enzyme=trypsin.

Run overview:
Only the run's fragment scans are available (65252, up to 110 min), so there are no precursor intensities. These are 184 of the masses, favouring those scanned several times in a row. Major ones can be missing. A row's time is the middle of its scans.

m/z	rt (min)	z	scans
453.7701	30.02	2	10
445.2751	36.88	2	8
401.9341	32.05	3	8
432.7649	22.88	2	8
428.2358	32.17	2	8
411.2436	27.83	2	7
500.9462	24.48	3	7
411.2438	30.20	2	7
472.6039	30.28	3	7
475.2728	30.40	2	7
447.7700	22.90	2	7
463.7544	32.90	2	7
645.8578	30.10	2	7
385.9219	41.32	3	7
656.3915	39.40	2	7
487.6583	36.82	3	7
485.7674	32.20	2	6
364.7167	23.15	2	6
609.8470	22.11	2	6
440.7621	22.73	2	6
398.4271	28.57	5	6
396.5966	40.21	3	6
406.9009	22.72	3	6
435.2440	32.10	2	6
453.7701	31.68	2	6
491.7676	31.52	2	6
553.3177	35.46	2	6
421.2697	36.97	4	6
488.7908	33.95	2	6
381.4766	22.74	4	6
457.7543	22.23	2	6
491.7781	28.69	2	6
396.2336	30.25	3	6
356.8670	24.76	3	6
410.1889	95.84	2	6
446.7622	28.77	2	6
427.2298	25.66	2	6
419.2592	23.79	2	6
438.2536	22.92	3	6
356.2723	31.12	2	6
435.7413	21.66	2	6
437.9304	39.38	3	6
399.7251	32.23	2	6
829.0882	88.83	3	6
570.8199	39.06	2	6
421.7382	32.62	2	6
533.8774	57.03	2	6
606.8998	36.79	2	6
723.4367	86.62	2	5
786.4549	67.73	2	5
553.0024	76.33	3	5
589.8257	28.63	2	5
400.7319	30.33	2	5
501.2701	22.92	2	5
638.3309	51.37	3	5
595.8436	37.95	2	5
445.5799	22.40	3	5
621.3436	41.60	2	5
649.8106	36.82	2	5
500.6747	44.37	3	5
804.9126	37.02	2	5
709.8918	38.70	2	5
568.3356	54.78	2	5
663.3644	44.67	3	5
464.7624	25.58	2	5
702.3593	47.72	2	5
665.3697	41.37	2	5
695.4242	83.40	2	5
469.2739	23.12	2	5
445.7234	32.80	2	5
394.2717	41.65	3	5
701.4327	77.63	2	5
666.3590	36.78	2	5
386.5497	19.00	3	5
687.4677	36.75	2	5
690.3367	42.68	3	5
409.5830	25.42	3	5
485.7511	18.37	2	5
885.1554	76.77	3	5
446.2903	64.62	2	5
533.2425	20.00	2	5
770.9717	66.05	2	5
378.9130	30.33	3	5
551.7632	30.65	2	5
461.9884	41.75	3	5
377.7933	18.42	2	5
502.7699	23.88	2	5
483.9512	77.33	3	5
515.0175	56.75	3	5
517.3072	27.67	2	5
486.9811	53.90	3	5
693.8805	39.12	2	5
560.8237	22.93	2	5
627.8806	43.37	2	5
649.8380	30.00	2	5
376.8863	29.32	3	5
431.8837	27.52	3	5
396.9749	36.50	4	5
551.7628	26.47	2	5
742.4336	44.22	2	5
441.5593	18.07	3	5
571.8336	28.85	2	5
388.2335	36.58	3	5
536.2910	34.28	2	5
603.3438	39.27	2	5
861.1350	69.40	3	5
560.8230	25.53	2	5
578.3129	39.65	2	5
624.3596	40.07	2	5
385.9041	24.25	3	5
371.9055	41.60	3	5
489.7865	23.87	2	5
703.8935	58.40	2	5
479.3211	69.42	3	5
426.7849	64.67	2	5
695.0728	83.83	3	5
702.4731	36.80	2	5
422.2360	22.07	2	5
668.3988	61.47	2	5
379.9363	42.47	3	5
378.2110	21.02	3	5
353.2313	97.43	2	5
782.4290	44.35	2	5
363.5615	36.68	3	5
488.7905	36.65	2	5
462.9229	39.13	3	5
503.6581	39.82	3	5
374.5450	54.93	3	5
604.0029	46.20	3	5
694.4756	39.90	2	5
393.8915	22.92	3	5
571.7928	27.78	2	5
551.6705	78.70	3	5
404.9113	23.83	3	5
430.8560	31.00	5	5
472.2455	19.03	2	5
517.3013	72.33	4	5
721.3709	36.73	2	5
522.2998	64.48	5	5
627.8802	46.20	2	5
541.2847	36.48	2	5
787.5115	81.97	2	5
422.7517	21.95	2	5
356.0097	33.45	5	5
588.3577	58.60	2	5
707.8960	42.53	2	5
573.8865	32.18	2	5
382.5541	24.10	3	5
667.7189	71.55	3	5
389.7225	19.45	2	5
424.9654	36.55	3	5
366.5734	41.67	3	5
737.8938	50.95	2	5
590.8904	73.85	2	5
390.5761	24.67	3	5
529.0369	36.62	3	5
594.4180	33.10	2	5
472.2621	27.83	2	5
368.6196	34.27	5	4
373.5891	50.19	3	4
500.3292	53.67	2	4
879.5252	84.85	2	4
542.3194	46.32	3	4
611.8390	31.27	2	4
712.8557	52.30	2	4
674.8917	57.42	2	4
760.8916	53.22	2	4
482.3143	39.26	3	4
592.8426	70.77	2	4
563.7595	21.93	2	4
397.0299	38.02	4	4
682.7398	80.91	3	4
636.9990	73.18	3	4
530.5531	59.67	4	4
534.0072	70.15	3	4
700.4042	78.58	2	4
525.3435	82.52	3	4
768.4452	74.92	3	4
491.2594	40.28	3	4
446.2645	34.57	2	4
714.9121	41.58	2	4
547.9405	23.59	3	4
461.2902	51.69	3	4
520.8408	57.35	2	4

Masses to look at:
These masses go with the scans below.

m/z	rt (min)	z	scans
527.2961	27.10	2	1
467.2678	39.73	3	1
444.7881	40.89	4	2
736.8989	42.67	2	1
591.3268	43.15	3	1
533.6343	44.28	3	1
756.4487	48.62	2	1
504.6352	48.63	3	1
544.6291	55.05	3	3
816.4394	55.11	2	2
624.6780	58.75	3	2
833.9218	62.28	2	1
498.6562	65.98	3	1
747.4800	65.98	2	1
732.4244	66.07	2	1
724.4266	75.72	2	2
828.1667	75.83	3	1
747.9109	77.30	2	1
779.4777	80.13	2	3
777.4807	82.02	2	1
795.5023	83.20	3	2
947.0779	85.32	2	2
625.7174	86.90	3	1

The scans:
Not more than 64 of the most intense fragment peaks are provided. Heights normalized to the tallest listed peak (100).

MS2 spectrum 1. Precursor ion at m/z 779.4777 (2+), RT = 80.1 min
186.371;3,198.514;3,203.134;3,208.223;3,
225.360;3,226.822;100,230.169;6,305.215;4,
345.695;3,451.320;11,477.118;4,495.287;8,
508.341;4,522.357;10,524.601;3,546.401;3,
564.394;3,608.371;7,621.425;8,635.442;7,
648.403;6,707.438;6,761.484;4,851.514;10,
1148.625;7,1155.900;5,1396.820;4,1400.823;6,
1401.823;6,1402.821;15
Possible peptides: {"[TMTpro]-W[Trp->Kynurenin]LVTEGLK[TMTpro]": "90%"}
Matched peaks: 451.320 [y1 +K[TMTpro]] | 621.425 [y3 +GL] | 851.514 [y5 +TE] | 495.287 [b1 +[TMTpro]-W[Trp->Kynurenin]] | 608.371 [b2 +L] | 707.438 [b3 +V] | 305.215 [whole tag]

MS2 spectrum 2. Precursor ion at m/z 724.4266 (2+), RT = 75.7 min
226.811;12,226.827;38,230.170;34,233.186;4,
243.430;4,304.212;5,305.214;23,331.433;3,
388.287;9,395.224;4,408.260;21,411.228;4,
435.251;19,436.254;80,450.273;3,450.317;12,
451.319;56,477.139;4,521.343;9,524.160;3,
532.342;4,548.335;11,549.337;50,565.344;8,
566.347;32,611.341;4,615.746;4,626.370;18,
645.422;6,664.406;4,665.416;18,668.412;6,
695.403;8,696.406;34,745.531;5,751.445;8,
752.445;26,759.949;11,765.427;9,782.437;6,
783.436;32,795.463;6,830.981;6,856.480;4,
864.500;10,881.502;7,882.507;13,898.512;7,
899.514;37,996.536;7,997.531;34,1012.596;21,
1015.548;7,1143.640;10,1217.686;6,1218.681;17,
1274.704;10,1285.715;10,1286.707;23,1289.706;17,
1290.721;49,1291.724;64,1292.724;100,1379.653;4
Possible peptides: {"[TMTpro]-MIFSVDK[TMTpro]": "99%"}
Matched peaks: 451.319 [y1 +K[TMTpro]] | 566.347 [y2 +D] | 665.416 [y3 +V] | 752.445 [y4 +S] | 899.514 [y5 +F] | 1012.596 [y6 +I] | 436.254 [b1 +[TMTpro]-M] | 549.337 [b2 +I] | 696.406 [b3 +F] | 783.436 [b4 +S] | 882.507 [b5 +V] | 997.531 [b6 +D] | 548.335 [y2-H2O] | 881.502 [y5-H2O] | 765.427 [b4-H2O] | 864.500 [b5-H2O] | 408.260 [a1] | 521.343 [a2] | 668.412 [a3] | 305.214 [whole tag]

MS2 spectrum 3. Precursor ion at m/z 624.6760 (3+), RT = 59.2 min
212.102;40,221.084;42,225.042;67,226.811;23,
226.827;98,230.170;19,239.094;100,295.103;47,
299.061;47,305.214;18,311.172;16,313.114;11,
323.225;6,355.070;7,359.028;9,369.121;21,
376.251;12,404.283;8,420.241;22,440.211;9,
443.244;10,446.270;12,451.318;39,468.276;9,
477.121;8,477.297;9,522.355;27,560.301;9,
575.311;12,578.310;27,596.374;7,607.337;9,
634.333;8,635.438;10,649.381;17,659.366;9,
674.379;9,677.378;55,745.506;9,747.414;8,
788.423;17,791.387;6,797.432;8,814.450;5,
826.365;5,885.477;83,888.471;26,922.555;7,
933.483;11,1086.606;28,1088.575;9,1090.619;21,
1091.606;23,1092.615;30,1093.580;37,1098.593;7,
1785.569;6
Possible peptides: {"[TMTpro]-N[Deamidated]GTVPNVPNVEVTAR": "99%"}
Matched peaks: 446.270 [y4] | 575.311 [y5 +E] | 674.379 [y6 +V] | 788.423 [y7 +N] | 885.477 [y8 +P] | 443.244 [y8++] | 1098.593 [y10 +NV] | 420.241 [b1 +[TMTpro]-N[Deamidated]] | 578.310 [b3 +GT] | 677.378 [b4 +V] | 888.471 [b6 +PN] | 560.301 [b3-H2O] | 659.366 [b4-H2O] | 649.381 [a4] | 311.172 [internal VPN] | 440.211 [internal PNVE] | 305.214 [whole tag]

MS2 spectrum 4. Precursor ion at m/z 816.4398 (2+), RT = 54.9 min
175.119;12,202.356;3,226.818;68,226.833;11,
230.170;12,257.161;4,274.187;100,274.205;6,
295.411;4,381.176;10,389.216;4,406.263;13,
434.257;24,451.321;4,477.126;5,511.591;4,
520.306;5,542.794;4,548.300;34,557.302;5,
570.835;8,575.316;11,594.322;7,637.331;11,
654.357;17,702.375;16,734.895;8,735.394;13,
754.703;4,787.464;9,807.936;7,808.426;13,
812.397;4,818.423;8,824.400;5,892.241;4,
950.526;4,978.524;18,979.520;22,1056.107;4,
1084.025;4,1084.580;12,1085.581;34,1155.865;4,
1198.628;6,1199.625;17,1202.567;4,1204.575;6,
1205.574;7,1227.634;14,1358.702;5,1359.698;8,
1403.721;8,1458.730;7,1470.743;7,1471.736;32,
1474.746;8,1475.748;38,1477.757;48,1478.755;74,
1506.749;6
Possible peptides: {"[TMTpro]-ENPGIYPPADVR": "99%"}
Matched peaks: 175.119 [y1 +R] | 274.187 [y2 +V] | 389.216 [y3 +D] | 557.302 [y5 +PA] | 654.357 [y6 +P] | 1084.580 [y10] | 542.794 [y10++] | 1198.628 [y11 +N] | 434.257 [b1 +[TMTpro]-E] | 548.300 [b2 +N] | 702.375 [b4 +PG] | 978.524 [b6 +IY] | 1358.702 [b10] | 257.161 [y2-NH3] | 637.331 [y6-NH3] | 406.263 [a1] | 520.306 [a2] | 950.526 [a6] | 807.936 [prec-NH3++] | 381.176 [internal PPAD] | 1359.698 [b10 iso1]

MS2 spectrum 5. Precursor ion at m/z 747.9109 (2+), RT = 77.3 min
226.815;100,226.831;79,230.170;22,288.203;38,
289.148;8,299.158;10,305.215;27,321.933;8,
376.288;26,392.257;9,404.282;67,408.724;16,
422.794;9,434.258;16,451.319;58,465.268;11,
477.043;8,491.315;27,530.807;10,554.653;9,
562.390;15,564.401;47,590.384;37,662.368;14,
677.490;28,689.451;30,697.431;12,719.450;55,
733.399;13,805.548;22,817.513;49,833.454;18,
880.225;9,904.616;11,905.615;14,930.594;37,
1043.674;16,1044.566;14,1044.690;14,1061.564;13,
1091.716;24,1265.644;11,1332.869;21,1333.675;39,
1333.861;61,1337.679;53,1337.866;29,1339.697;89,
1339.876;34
Possible peptides: {"[TMTpro]-EVEATLMELR": "90%"}
Matched peaks: 288.203 [y2 +LR] | 833.454 [y7] | 1061.564 [y9 +VE] | 434.258 [b1 +[TMTpro]-E] | 662.368 [b3 +VE] | 733.399 [b4 +A] | 305.215 [whole tag]
Probably mixed in: [TMTpro]-VSVVQIIK[TMTpro], 2+, precursor 747.50. Ions: 451.319 [y1] | 491.315 [b2] | 564.401 [y2] | 590.384 [b3] | 677.490 [y3] | 689.451 [b4] | 805.548 [y4] | 817.513 [b5] | 904.616 [y5] | 930.594 [b6] | 1043.674 [b7]

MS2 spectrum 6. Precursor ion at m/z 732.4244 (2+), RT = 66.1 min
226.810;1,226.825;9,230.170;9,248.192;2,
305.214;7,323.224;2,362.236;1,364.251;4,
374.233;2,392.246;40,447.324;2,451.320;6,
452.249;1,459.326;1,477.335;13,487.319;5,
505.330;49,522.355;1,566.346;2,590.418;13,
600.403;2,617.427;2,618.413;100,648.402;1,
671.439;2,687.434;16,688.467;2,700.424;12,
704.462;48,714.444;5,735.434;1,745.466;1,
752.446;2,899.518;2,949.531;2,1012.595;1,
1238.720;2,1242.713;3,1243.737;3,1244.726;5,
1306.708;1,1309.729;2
Compared with scan 2, this peptide measures about 16.00 Da heavier. Shared peaks include scan 2's y1, y2, y4, y5 and y6. Moved by the same mass: scan 2's b1 to 452.249.
Possible peptides: {"[TMTpro]-M[Oxidation]IFSVDK[TMTpro]": "90%"}
Matched peaks: 451.320 [y1 +K[TMTpro]] | 566.346 [y2 +D] | 752.446 [y4 +SV] | 899.518 [y5 +F] | 1012.595 [y6 +I] | 452.249 [b1 +[TMTpro]-M[Oxidation]] | 648.402 [b3-CH4SO] | 735.434 [b4-CH4SO] | 949.531 [b6-CH4SO] | 700.424 [prec-CH4SO++] | 305.214 [whole tag]

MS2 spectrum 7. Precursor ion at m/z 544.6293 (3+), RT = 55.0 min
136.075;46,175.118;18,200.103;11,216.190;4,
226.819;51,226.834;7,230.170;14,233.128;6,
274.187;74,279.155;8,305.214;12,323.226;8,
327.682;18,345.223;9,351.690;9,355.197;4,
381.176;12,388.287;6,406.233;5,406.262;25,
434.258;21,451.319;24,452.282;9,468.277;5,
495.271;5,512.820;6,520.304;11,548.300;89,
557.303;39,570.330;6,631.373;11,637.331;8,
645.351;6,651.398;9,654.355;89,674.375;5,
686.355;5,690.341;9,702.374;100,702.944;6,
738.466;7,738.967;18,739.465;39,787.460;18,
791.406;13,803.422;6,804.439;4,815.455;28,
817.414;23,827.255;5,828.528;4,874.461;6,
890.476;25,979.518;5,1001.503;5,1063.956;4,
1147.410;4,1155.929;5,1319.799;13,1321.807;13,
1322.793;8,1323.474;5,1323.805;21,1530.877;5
Same neutral mass as scan 4, at another charge and at about the same time. The peaks in common include scan 4's b1, b2, b4, y1, y2, y5 and y6.
Possible peptides: {"[TMTpro]-ENPGIYPPADVR": "99%"}
Matched peaks: 175.118 [y1 +R] | 274.187 [y2 +V] | 557.303 [y5 +PAD] | 279.155 [y5++] | 654.355 [y6 +P] | 327.682 [y6++] | 817.414 [y7 +Y] | 434.258 [b1 +[TMTpro]-E] | 548.300 [b2 +N] | 645.351 [b3 +P] | 702.374 [b4 +G] | 815.455 [b5 +I] | 637.331 [y6-NH3] | 406.262 [a1] | 520.304 [a2] | 674.375 [a4] | 787.460 [a5] | 381.176 [internal PPAD] | 136.075 [Imm-Y] | 305.214 [whole tag]
Probably mixed in: [TMTpro]-TPQQALDTAVER, 3+, precursor 544.97. Ions: 631.373 [b3] | 690.341 [y6] | 803.422 [y7] | 874.461 [y8]

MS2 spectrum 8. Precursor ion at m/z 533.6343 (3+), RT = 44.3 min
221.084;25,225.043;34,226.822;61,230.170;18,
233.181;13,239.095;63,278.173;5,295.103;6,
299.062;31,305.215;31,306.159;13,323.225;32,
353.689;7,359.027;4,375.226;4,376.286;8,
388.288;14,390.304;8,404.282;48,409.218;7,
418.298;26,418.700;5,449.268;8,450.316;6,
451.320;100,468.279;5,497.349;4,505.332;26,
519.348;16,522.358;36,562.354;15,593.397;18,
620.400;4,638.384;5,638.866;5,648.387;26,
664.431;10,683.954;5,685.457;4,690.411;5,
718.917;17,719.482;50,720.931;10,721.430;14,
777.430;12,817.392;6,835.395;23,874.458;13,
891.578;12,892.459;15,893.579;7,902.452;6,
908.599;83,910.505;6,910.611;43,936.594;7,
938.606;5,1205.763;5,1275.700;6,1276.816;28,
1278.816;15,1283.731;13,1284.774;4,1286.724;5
Possible peptides: {"[TMTpro]-LTEEDQQK[TMTpro]": "90%"}
Matched peaks: 451.320 [y1 +K[TMTpro]] | 418.298 [b1 +[TMTpro]-L] | 519.348 [b2 +T] | 648.387 [b3 +E] | 777.430 [b4 +E] | 892.459 [b5 +D] | 562.354 [y2-NH3] | 690.411 [y3-NH3] | 390.304 [a1] | 620.400 [a3] | 305.215 [whole tag]

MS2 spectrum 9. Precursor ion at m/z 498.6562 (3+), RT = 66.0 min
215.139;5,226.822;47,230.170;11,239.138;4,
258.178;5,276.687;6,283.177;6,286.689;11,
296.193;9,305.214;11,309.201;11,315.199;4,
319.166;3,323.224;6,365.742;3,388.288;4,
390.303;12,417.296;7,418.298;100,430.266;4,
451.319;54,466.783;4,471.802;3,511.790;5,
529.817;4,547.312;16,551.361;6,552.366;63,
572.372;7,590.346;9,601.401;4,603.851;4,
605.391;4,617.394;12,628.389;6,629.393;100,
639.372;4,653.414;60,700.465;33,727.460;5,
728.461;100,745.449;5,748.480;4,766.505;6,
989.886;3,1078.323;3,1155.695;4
Possible peptides: {"[TMTpro]-LPGGVITTK[TMTpro]": "99%"}
Matched peaks: 451.319 [y1 +K[TMTpro]] | 552.366 [y2 +T] | 276.687 [y2++] | 653.414 [y3 +T] | 766.505 [y4 +I] | 418.298 [b1 +[TMTpro]-L] | 572.372 [b3 +PG] | 629.393 [b4 +G] | 728.461 [b5 +V] | 390.303 [a1] | 601.401 [a4] | 700.465 [a5] | 215.139 [internal IT] | 305.214 [whole tag]

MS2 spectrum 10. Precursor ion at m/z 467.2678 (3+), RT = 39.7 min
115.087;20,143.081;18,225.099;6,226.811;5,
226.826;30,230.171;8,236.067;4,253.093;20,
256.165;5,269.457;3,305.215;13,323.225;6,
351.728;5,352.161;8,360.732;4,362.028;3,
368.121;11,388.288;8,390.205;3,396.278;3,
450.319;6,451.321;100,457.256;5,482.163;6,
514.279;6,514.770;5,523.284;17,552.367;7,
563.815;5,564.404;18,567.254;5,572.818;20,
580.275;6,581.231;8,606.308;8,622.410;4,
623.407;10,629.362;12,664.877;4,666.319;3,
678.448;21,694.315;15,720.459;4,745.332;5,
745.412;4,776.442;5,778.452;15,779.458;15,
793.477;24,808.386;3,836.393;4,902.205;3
Possible peptides: {"AALVDHDNIK[TMTpro]": "99%"}
Matched peaks: 451.321 [y1 +K[TMTpro]] | 564.404 [y2 +I] | 678.448 [y3 +N] | 793.477 [y4 +D] | 523.284 [y6++ +DH] | 572.818 [y7++ +V] | 629.362 [y8++ +L] | 664.877 [y9++ +A] | 143.081 [b2 +AA] | 256.165 [b3 +L] | 836.393 [b8] | 776.442 [y4-NH3] | 457.256 [y5-NH3++] | 514.279 [y6-H2O++] | 514.770 [y6-NH3++] | 563.815 [y7-H2O++] | 115.087 [a2] | 225.099 [internal DH-CO] | 253.093 [internal DH] | 352.161 [internal VDH] | 368.121 [internal DHD] | 482.163 [internal DHDN] | 305.215 [whole tag]

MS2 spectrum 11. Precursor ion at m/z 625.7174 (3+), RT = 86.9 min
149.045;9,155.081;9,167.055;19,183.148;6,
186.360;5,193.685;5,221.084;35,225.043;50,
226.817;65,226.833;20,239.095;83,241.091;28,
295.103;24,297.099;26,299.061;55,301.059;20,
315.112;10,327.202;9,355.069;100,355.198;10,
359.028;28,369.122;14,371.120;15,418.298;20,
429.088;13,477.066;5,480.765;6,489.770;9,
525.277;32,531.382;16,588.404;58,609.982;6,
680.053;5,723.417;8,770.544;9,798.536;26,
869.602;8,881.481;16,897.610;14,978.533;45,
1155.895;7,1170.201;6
Possible peptides: {"[TMTpro]-LLGPIVPGTVVPN[Ammonia-loss]GVR": "70%"}
Matched peaks: 525.277 [y5] | 723.417 [y7 +VV] | 881.481 [y9 +GT] | 978.533 [y10 +P] | 489.770 [y10++] | 418.298 [b1 +[TMTpro]-L] | 531.382 [b2 +L] | 588.404 [b3 +G] | 798.536 [b5 +PI] | 897.610 [b6 +V] | 480.765 [y10-H2O++] | 770.544 [a5] | 355.198 [internal VPGT]

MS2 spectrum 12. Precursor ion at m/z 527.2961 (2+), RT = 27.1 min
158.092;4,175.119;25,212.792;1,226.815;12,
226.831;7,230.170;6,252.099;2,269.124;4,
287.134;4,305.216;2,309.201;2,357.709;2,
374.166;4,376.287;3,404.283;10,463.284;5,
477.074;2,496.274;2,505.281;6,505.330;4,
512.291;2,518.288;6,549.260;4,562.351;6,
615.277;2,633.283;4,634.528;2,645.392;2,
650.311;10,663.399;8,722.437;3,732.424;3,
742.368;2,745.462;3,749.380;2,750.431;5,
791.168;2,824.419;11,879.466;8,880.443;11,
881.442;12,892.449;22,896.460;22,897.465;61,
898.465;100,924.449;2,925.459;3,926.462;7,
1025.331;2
Possible peptides: {"[TMTpro]-VTGTSER": "99%"}
Matched peaks: 175.119 [y1 +R] | 549.260 [y5] | 650.311 [y6 +T] | 404.283 [b1 +[TMTpro]-V] | 505.330 [b2 +T] | 562.351 [b3 +G] | 663.399 [b4 +T] | 750.431 [b5 +S] | 879.466 [b6 +E] | 158.092 [y1-NH3] | 287.134 [y2-NH3] | 374.166 [y3-NH3] | 633.283 [y6-NH3] | 645.392 [b4-H2O] | 732.424 [b5-H2O] | 376.287 [a1] | 722.437 [a5] | 518.288 [prec-H2O++] | 305.216 [whole tag]

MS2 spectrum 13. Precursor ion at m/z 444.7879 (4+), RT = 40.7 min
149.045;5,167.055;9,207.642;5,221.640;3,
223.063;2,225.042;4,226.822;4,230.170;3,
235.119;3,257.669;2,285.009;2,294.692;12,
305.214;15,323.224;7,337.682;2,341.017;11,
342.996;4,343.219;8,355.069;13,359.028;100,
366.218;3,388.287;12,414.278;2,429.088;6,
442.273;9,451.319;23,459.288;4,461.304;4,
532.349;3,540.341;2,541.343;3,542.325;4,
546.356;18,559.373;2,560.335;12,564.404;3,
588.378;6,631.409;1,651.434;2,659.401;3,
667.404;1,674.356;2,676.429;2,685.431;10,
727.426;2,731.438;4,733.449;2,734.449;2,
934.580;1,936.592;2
Possible peptides: {"[TMTpro]-PGTVK[TMTpro]PHK[TMTpro]": "99%"}
Matched peaks: 451.319 [y1 +K[TMTpro]] | 588.378 [y2 +H] | 294.692 [y2++] | 685.431 [y3 +P] | 343.219 [y3++] | 559.373 [y4++ +K[TMTpro]] | 459.288 [b2 +[TMTpro]-PG] | 560.335 [b3 +T] | 659.401 [b4 +V] | 546.356 [b5++ +K[TMTpro]] | 542.325 [b3-H2O] | 631.409 [a4] | 305.214 [whole tag]

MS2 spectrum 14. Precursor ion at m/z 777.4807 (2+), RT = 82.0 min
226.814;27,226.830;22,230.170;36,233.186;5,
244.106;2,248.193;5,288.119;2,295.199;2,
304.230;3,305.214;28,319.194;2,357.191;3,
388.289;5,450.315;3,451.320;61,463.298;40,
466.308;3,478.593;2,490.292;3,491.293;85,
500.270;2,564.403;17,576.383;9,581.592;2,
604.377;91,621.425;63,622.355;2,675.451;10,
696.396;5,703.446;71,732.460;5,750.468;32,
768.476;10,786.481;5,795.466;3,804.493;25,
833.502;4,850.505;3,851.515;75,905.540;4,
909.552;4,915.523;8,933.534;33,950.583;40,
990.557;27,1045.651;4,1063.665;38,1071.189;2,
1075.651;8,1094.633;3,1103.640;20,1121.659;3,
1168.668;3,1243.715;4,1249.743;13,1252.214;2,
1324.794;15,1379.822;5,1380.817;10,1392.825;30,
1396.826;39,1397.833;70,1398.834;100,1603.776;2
Against scan 1, the neutral mass is about 3.99 Da lighter. The peaks in common include scan 1's y1, y3 and y5. Moved by the same mass: scan 1's b1 to 491.293, b2 to 604.377, b3 to 703.446.
Possible peptides: {"[TMTpro]-WLVTEGLK[TMTpro]": "99%"}
Matched peaks: 451.320 [y1 +K[TMTpro]] | 564.403 [y2 +L] | 621.425 [y3 +G] | 750.468 [y4 +E] | 851.515 [y5 +T] | 950.583 [y6 +V] | 1063.665 [y7 +L] | 491.293 [b1 +[TMTpro]-W] | 604.377 [b2 +L] | 703.446 [b3 +V] | 804.493 [b4 +T] | 933.534 [b5 +E] | 990.557 [b6 +G] | 1103.640 [b7 +L] | 732.460 [y4-H2O] | 833.502 [y5-H2O] | 1045.651 [y7-H2O] | 786.481 [b4-H2O] | 915.523 [b5-H2O] | 463.298 [a1] | 576.383 [a2] | 675.451 [a3] | 905.540 [a5] | 1075.651 [a7] | 768.476 [prec-H2O++] | 288.119 [internal TEG] | 305.214 [whole tag]

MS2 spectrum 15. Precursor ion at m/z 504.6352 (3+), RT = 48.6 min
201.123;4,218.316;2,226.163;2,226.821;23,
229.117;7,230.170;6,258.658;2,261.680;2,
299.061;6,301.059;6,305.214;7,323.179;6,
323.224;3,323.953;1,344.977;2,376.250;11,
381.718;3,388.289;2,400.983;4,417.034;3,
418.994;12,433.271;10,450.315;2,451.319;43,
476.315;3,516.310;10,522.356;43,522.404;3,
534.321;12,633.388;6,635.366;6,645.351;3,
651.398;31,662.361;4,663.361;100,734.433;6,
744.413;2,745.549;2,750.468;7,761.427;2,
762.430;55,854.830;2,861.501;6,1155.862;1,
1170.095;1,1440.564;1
Possible peptides: {"[TMTpro]-AGTEVVEAK[TMTpro]": "99%"}
Matched peaks: 451.319 [y1 +K[TMTpro]] | 226.163 [y1++] | 522.356 [y2 +A] | 261.680 [y2++] | 651.398 [y3 +E] | 750.468 [y4 +V] | 376.250 [b1 +[TMTpro]-A] | 433.271 [b2 +G] | 534.321 [b3 +T] | 663.361 [b4 +E] | 762.430 [b5 +V] | 861.501 [b6 +V] | 633.388 [y3-H2O] | 516.310 [b3-H2O] | 645.351 [b4-H2O] | 744.413 [b5-H2O] | 635.366 [a4] | 734.433 [a5] | 201.123 [internal EV-CO] | 229.117 [internal EV] | 305.214 [whole tag]

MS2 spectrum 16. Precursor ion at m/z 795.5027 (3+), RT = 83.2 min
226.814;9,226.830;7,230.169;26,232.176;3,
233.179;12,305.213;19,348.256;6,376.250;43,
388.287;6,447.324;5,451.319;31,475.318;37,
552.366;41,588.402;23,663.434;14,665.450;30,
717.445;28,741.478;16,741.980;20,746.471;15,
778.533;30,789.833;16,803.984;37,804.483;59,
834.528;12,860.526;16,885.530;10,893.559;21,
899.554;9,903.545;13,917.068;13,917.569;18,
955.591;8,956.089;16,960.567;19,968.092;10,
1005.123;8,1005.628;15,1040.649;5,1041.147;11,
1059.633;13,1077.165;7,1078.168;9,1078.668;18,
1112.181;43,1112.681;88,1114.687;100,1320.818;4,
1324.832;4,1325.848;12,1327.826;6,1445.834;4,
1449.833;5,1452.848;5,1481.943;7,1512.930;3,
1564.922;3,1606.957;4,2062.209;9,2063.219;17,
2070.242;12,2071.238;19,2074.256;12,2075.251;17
Possible peptides: {"[TMTpro]-AVLESVGVK[TMTpro]DILTK[TMTpro]": "99%"}
Matched peaks: 451.319 [y1 +K[TMTpro]] | 552.366 [y2 +T] | 665.450 [y3 +L] | 778.533 [y4 +I] | 893.559 [y5 +D] | 1325.848 [y6 +K[TMTpro]] | 663.434 [y6++] | 1481.943 [y8 +GV] | 741.478 [y8++] | 834.528 [y10++ +SV] | 955.591 [y12++ +LE] | 1005.123 [y13++ +V] | 376.250 [b1 +[TMTpro]-A] | 475.318 [b2 +V] | 588.402 [b3 +L] | 717.445 [b4 +E] | 804.483 [b5 +S] | 903.545 [b6 +V] | 960.567 [b7 +G] | 1059.633 [b8 +V] | 746.471 [b9++ +K[TMTpro]] | 1606.957 [b10 +D] | 803.984 [b10++] | 860.526 [b11++ +I] | 917.068 [b12++ +L] | 885.530 [b6-H2O] | 348.256 [a1] | 447.324 [a2] | 789.833 [prec-NH3+++] | 305.213 [whole tag] | 741.980 [y8++ iso1] | 917.569 [b12++ iso1] | 956.089 [y12++ iso1] | 1005.628 [y13++ iso1]

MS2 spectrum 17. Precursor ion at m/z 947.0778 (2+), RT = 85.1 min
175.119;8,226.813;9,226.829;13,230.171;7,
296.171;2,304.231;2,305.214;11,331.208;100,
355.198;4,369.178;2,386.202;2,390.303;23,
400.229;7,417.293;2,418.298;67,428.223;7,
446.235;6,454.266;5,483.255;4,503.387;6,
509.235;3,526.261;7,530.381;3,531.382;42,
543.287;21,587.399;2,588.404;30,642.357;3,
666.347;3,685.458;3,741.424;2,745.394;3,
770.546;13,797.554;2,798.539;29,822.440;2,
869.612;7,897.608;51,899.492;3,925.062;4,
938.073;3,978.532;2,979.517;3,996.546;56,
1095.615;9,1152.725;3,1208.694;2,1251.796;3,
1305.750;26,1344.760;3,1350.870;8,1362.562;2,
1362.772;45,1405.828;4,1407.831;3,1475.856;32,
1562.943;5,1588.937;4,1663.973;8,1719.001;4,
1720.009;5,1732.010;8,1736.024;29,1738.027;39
Possible peptides: {"[TMTpro]-LLGPIVPGTVVPN[Deamidated]GVR": "99%"}
Matched peaks: 175.119 [y1 +R] | 331.208 [y3 +GV] | 446.235 [y4 +N[Deamidated]] | 543.287 [y5 +P] | 642.357 [y6 +V] | 741.424 [y7 +V] | 899.492 [y9 +GT] | 996.546 [y10 +P] | 1095.615 [y11 +V] | 1208.694 [y12 +I] | 1305.750 [y13 +P] | 1362.772 [y14 +G] | 1475.856 [y15 +L] | 418.298 [b1 +[TMTpro]-L] | 531.382 [b2 +L] | 588.404 [b3 +G] | 685.458 [b4 +P] | 798.539 [b5 +I] | 897.608 [b6 +V] | 1152.725 [b9 +PGT] | 1251.796 [b10 +V] | 1350.870 [b11 +V] | 1562.943 [b13 +PN[Deamidated]] | 428.223 [y4-H2O] | 526.261 [y5-NH3] | 978.532 [y10-H2O] | 979.517 [y10-NH3] | 1344.760 [y14-H2O] | 390.303 [a1] | 503.387 [a2] | 770.546 [a5] | 869.612 [a6] | 938.073 [prec-H2O++] | 355.198 [internal VPGT] | 369.178 [internal VPN[Deamidated]G] | 454.266 [internal PGTVV] | 305.214 [whole tag]

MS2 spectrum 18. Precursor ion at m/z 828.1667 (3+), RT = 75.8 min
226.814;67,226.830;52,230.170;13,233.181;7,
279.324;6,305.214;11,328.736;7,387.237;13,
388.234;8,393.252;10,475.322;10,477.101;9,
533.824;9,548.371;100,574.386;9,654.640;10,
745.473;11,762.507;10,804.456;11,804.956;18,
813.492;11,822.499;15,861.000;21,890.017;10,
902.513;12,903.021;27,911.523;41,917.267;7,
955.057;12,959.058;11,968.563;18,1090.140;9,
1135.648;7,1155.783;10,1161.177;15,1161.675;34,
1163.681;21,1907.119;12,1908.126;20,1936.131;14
Possible peptides: {"[TMTpro]-GIVTFSRPTTATAITIPK[TMTpro]": "90%"}
Matched peaks: 548.371 [y2 +PK[TMTpro]] | 762.507 [y4 +TI] | 955.057 [y15++] | 475.322 [b2 +[TMTpro]-GI] | 574.386 [b3 +V] | 822.499 [b5 +TF] | 804.456 [b13++] | 861.000 [b14++ +I] | 911.523 [b15++ +T] | 745.473 [y4-NH3] | 902.513 [b15-H2O++] | 903.021 [b15-NH3++] | 959.058 [b16-H2O++] | 305.214 [whole tag] | 804.956 [b13++ iso1]

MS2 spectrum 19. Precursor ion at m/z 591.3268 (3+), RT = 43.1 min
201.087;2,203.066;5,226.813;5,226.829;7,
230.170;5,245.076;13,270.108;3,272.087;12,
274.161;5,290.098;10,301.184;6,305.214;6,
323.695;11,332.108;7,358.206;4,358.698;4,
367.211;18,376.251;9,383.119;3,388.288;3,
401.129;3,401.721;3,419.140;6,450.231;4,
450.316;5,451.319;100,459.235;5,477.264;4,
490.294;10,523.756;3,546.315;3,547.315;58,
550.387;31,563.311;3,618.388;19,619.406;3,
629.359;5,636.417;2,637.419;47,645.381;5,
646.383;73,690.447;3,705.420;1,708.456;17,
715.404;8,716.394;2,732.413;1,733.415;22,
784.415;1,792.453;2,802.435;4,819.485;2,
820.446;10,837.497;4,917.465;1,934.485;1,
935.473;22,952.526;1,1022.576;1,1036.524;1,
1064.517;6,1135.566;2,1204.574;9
Possible peptides: {"[TMTpro]-ANGVSSDEASVK[TMTpro]": "99%"}
Matched peaks: 451.319 [y1 +K[TMTpro]] | 550.387 [y2 +V] | 637.419 [y3 +S] | 708.456 [y4 +A] | 837.497 [y5 +E] | 952.526 [y6 +D] | 376.251 [b1 +[TMTpro]-A] | 490.294 [b2 +N] | 547.315 [b3 +G] | 646.383 [b4 +V] | 733.415 [b5 +S] | 820.446 [b6 +S] | 935.473 [b7 +D] | 1064.517 [b8 +E] | 619.406 [y3-H2O] | 690.447 [y4-H2O] | 819.485 [y5-H2O] | 629.359 [b4-NH3] | 715.404 [b5-H2O] | 716.394 [b5-NH3] | 802.435 [b6-H2O] | 917.465 [b7-H2O] | 1204.574 [b10-H2O] | 618.388 [a4] | 705.420 [a5] | 792.453 [a6] | 1036.524 [a8] | 201.087 [internal EA] | 203.066 [internal SD] | 245.076 [internal DE] | 272.087 [internal SSD-H2O] | 290.098 [internal SSD] | 332.108 [internal SDE] | 419.140 [internal SSDE] | 305.214 [whole tag]

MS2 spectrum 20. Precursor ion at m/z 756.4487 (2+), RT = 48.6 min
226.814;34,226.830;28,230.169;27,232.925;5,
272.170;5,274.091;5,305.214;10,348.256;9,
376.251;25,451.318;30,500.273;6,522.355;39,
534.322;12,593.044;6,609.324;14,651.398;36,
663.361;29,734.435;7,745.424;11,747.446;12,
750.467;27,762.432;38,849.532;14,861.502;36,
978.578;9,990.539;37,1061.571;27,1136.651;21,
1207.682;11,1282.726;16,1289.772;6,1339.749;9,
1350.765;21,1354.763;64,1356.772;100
Same neutral mass as scan 15, at another charge and at about the same time. The peaks in common include that scan's b3, b4, b5, b6, y1, y2, y3 and y4.
Possible peptides: {"[TMTpro]-AGTEVVEAK[TMTpro]": "99%"}
Matched peaks: 451.318 [y1 +K[TMTpro]] | 522.355 [y2 +A] | 651.398 [y3 +E] | 750.467 [y4 +V] | 849.532 [y5 +V] | 978.578 [y6 +E] | 1136.651 [y8 +GT] | 376.251 [b1 +[TMTpro]-A] | 534.322 [b3 +GT] | 663.361 [b4 +E] | 762.432 [b5 +V] | 861.502 [b6 +V] | 990.539 [b7 +E] | 1061.571 [b8 +A] | 348.256 [a1] | 734.435 [a5] | 747.446 [prec-H2O++] | 305.214 [whole tag]

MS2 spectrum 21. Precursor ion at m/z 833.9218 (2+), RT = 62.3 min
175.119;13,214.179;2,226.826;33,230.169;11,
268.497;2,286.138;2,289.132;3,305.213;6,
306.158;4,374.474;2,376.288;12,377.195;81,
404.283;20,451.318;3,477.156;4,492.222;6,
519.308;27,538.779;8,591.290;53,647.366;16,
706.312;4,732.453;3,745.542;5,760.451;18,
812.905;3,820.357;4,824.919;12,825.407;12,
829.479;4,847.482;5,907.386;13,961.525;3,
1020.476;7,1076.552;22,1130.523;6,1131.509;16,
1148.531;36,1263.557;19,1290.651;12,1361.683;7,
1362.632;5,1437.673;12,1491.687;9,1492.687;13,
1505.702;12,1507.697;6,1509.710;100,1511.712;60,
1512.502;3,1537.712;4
Possible peptides: {"[TMTpro]-VDQLSNDVN[Deamidated]AMR": "99%"}
Matched peaks: 175.119 [y1 +R] | 306.158 [y2 +M] | 377.195 [y3 +A] | 492.222 [y4 +N[Deamidated]] | 591.290 [y5 +V] | 706.312 [y6 +D] | 820.357 [y7 +N] | 907.386 [y8 +S] | 1020.476 [y9 +L] | 1148.531 [y10 +Q] | 1263.557 [y11 +D] | 404.283 [b1 +[TMTpro]-V] | 519.308 [b2 +D] | 647.366 [b3 +Q] | 760.451 [b4 +L] | 847.482 [b5 +S] | 961.525 [b6 +N] | 1076.552 [b7 +D] | 1290.651 [b9 +VN[Deamidated]] | 1361.683 [b10 +A] | 289.132 [y2-NH3] | 1130.523 [y10-H2O] | 1131.509 [y10-NH3] | 829.479 [b5-H2O] | 376.288 [a1] | 732.453 [a4] | 824.919 [prec-H2O++] | 825.407 [prec-NH3++] | 286.138 [internal VN[Deamidated]A] | 305.213 [whole tag]

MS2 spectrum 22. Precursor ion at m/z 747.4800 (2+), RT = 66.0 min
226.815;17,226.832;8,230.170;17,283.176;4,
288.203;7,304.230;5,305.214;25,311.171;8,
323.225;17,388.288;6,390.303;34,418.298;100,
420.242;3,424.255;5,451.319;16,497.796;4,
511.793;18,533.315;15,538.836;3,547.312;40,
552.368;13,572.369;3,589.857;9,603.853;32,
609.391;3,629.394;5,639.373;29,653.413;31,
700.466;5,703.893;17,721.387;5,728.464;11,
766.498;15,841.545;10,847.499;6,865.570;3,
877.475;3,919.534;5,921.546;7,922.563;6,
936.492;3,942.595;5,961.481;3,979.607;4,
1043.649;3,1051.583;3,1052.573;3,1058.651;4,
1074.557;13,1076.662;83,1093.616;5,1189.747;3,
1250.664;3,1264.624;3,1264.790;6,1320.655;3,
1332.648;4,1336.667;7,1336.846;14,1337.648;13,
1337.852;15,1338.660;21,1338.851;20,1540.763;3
The same neutral mass as scan 9, at another charge and at about the same time. Recurring here: scan 9's b1, b3, b4, b5, y1, y2, y3 and y4.
Possible peptides: {"[TMTpro]-LPGGVITTK[TMTpro]": "99%"}
Matched peaks: 451.319 [y1 +K[TMTpro]] | 552.368 [y2 +T] | 653.413 [y3 +T] | 766.498 [y4 +I] | 865.570 [y5 +V] | 979.607 [y7 +GG] | 1076.662 [y8 +P] | 538.836 [y8++] | 418.298 [b1 +[TMTpro]-L] | 572.369 [b3 +PG] | 629.394 [b4 +G] | 728.464 [b5 +V] | 841.545 [b6 +I] | 942.595 [b7 +T] | 1043.649 [b8 +T] | 1058.651 [y8-H2O] | 390.303 [a1] | 700.466 [a5] | 311.171 [internal PGGV] | 424.255 [internal PGGVI] | 305.214 [whole tag]
Probably mixed in: [TMTpro]-DLGMVGAEELR, 2+, precursor 747.40. Ions: 288.203 [y2] | 721.387 [b4] | 877.475 [b6] | 961.481 [y9] | 1074.557 [y10]

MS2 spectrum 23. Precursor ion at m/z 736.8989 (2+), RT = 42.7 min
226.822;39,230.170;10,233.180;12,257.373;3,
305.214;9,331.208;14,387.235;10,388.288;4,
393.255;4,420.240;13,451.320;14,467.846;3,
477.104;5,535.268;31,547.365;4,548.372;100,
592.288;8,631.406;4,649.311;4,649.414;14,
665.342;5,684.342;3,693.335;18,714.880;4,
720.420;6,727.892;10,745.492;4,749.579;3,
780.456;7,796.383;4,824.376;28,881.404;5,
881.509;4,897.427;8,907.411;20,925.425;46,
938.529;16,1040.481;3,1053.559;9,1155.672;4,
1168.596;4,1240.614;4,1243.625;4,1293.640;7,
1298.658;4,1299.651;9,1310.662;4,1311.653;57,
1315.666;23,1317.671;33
Possible peptides: {"[TMTpro]-DDGTMTPK[TMTpro]": "99%"}
Matched peaks: 451.320 [y1 +K[TMTpro]] | 548.372 [y2 +P] | 649.414 [y3 +T] | 780.456 [y4 +M] | 881.509 [y5 +T] | 938.529 [y6 +G] | 1053.559 [y7 +D] | 420.240 [b1 +[TMTpro]-D] | 535.268 [b2 +D] | 592.288 [b3 +G] | 693.335 [b4 +T] | 824.376 [b5 +M] | 925.425 [b6 +T] | 631.406 [y3-H2O] | 907.411 [b6-H2O] | 665.342 [a4] | 796.383 [a5] | 897.427 [a6] | 727.892 [prec-H2O++] | 305.214 [whole tag]

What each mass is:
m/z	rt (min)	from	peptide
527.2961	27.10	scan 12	[TMTpro]-VTGTSER
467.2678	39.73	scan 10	AALVDHDNIK[TMTpro]
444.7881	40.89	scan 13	[TMTpro]-PGTVK[TMTpro]PHK[TMTpro]
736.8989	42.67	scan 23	[TMTpro]-DDGTMTPK[TMTpro]
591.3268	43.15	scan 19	[TMTpro]-ANGVSSDEASVK[TMTpro]
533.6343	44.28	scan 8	[TMTpro]-LTEEDQQK[TMTpro]
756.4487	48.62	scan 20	[TMTpro]-AGTEVVEAK[TMTpro]
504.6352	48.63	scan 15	[TMTpro]-AGTEVVEAK[TMTpro]
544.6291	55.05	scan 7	[TMTpro]-ENPGIYPPADVR
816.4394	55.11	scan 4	[TMTpro]-ENPGIYPPADVR
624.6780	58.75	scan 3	[TMTpro]-N[Deamidated]GTVPNVPNVEVTAR
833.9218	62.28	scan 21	[TMTpro]-VDQLSNDVN[Deamidated]AMR
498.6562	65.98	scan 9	[TMTpro]-LPGGVITTK[TMTpro]
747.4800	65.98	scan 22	[TMTpro]-LPGGVITTK[TMTpro]
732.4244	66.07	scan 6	[TMTpro]-M[Oxidation]IFSVDK[TMTpro]
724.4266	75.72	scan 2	[TMTpro]-MIFSVDK[TMTpro]
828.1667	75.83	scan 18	[TMTpro]-GIVTFSRPTTATAITIPK[TMTpro]
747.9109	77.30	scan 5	[TMTpro]-EVEATLMELR
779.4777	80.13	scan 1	[TMTpro]-W[Trp->Kynurenin]LVTEGLK[TMTpro]
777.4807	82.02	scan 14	[TMTpro]-WLVTEGLK[TMTpro]
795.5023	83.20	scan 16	[TMTpro]-AVLESVGVK[TMTpro]DILTK[TMTpro]
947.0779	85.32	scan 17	[TMTpro]-LLGPIVPGTVVPN[Deamidated]GVR
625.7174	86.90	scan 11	[TMTpro]-LLGPIVPGTVVPN[Ammonia-loss]GVR (uncertain)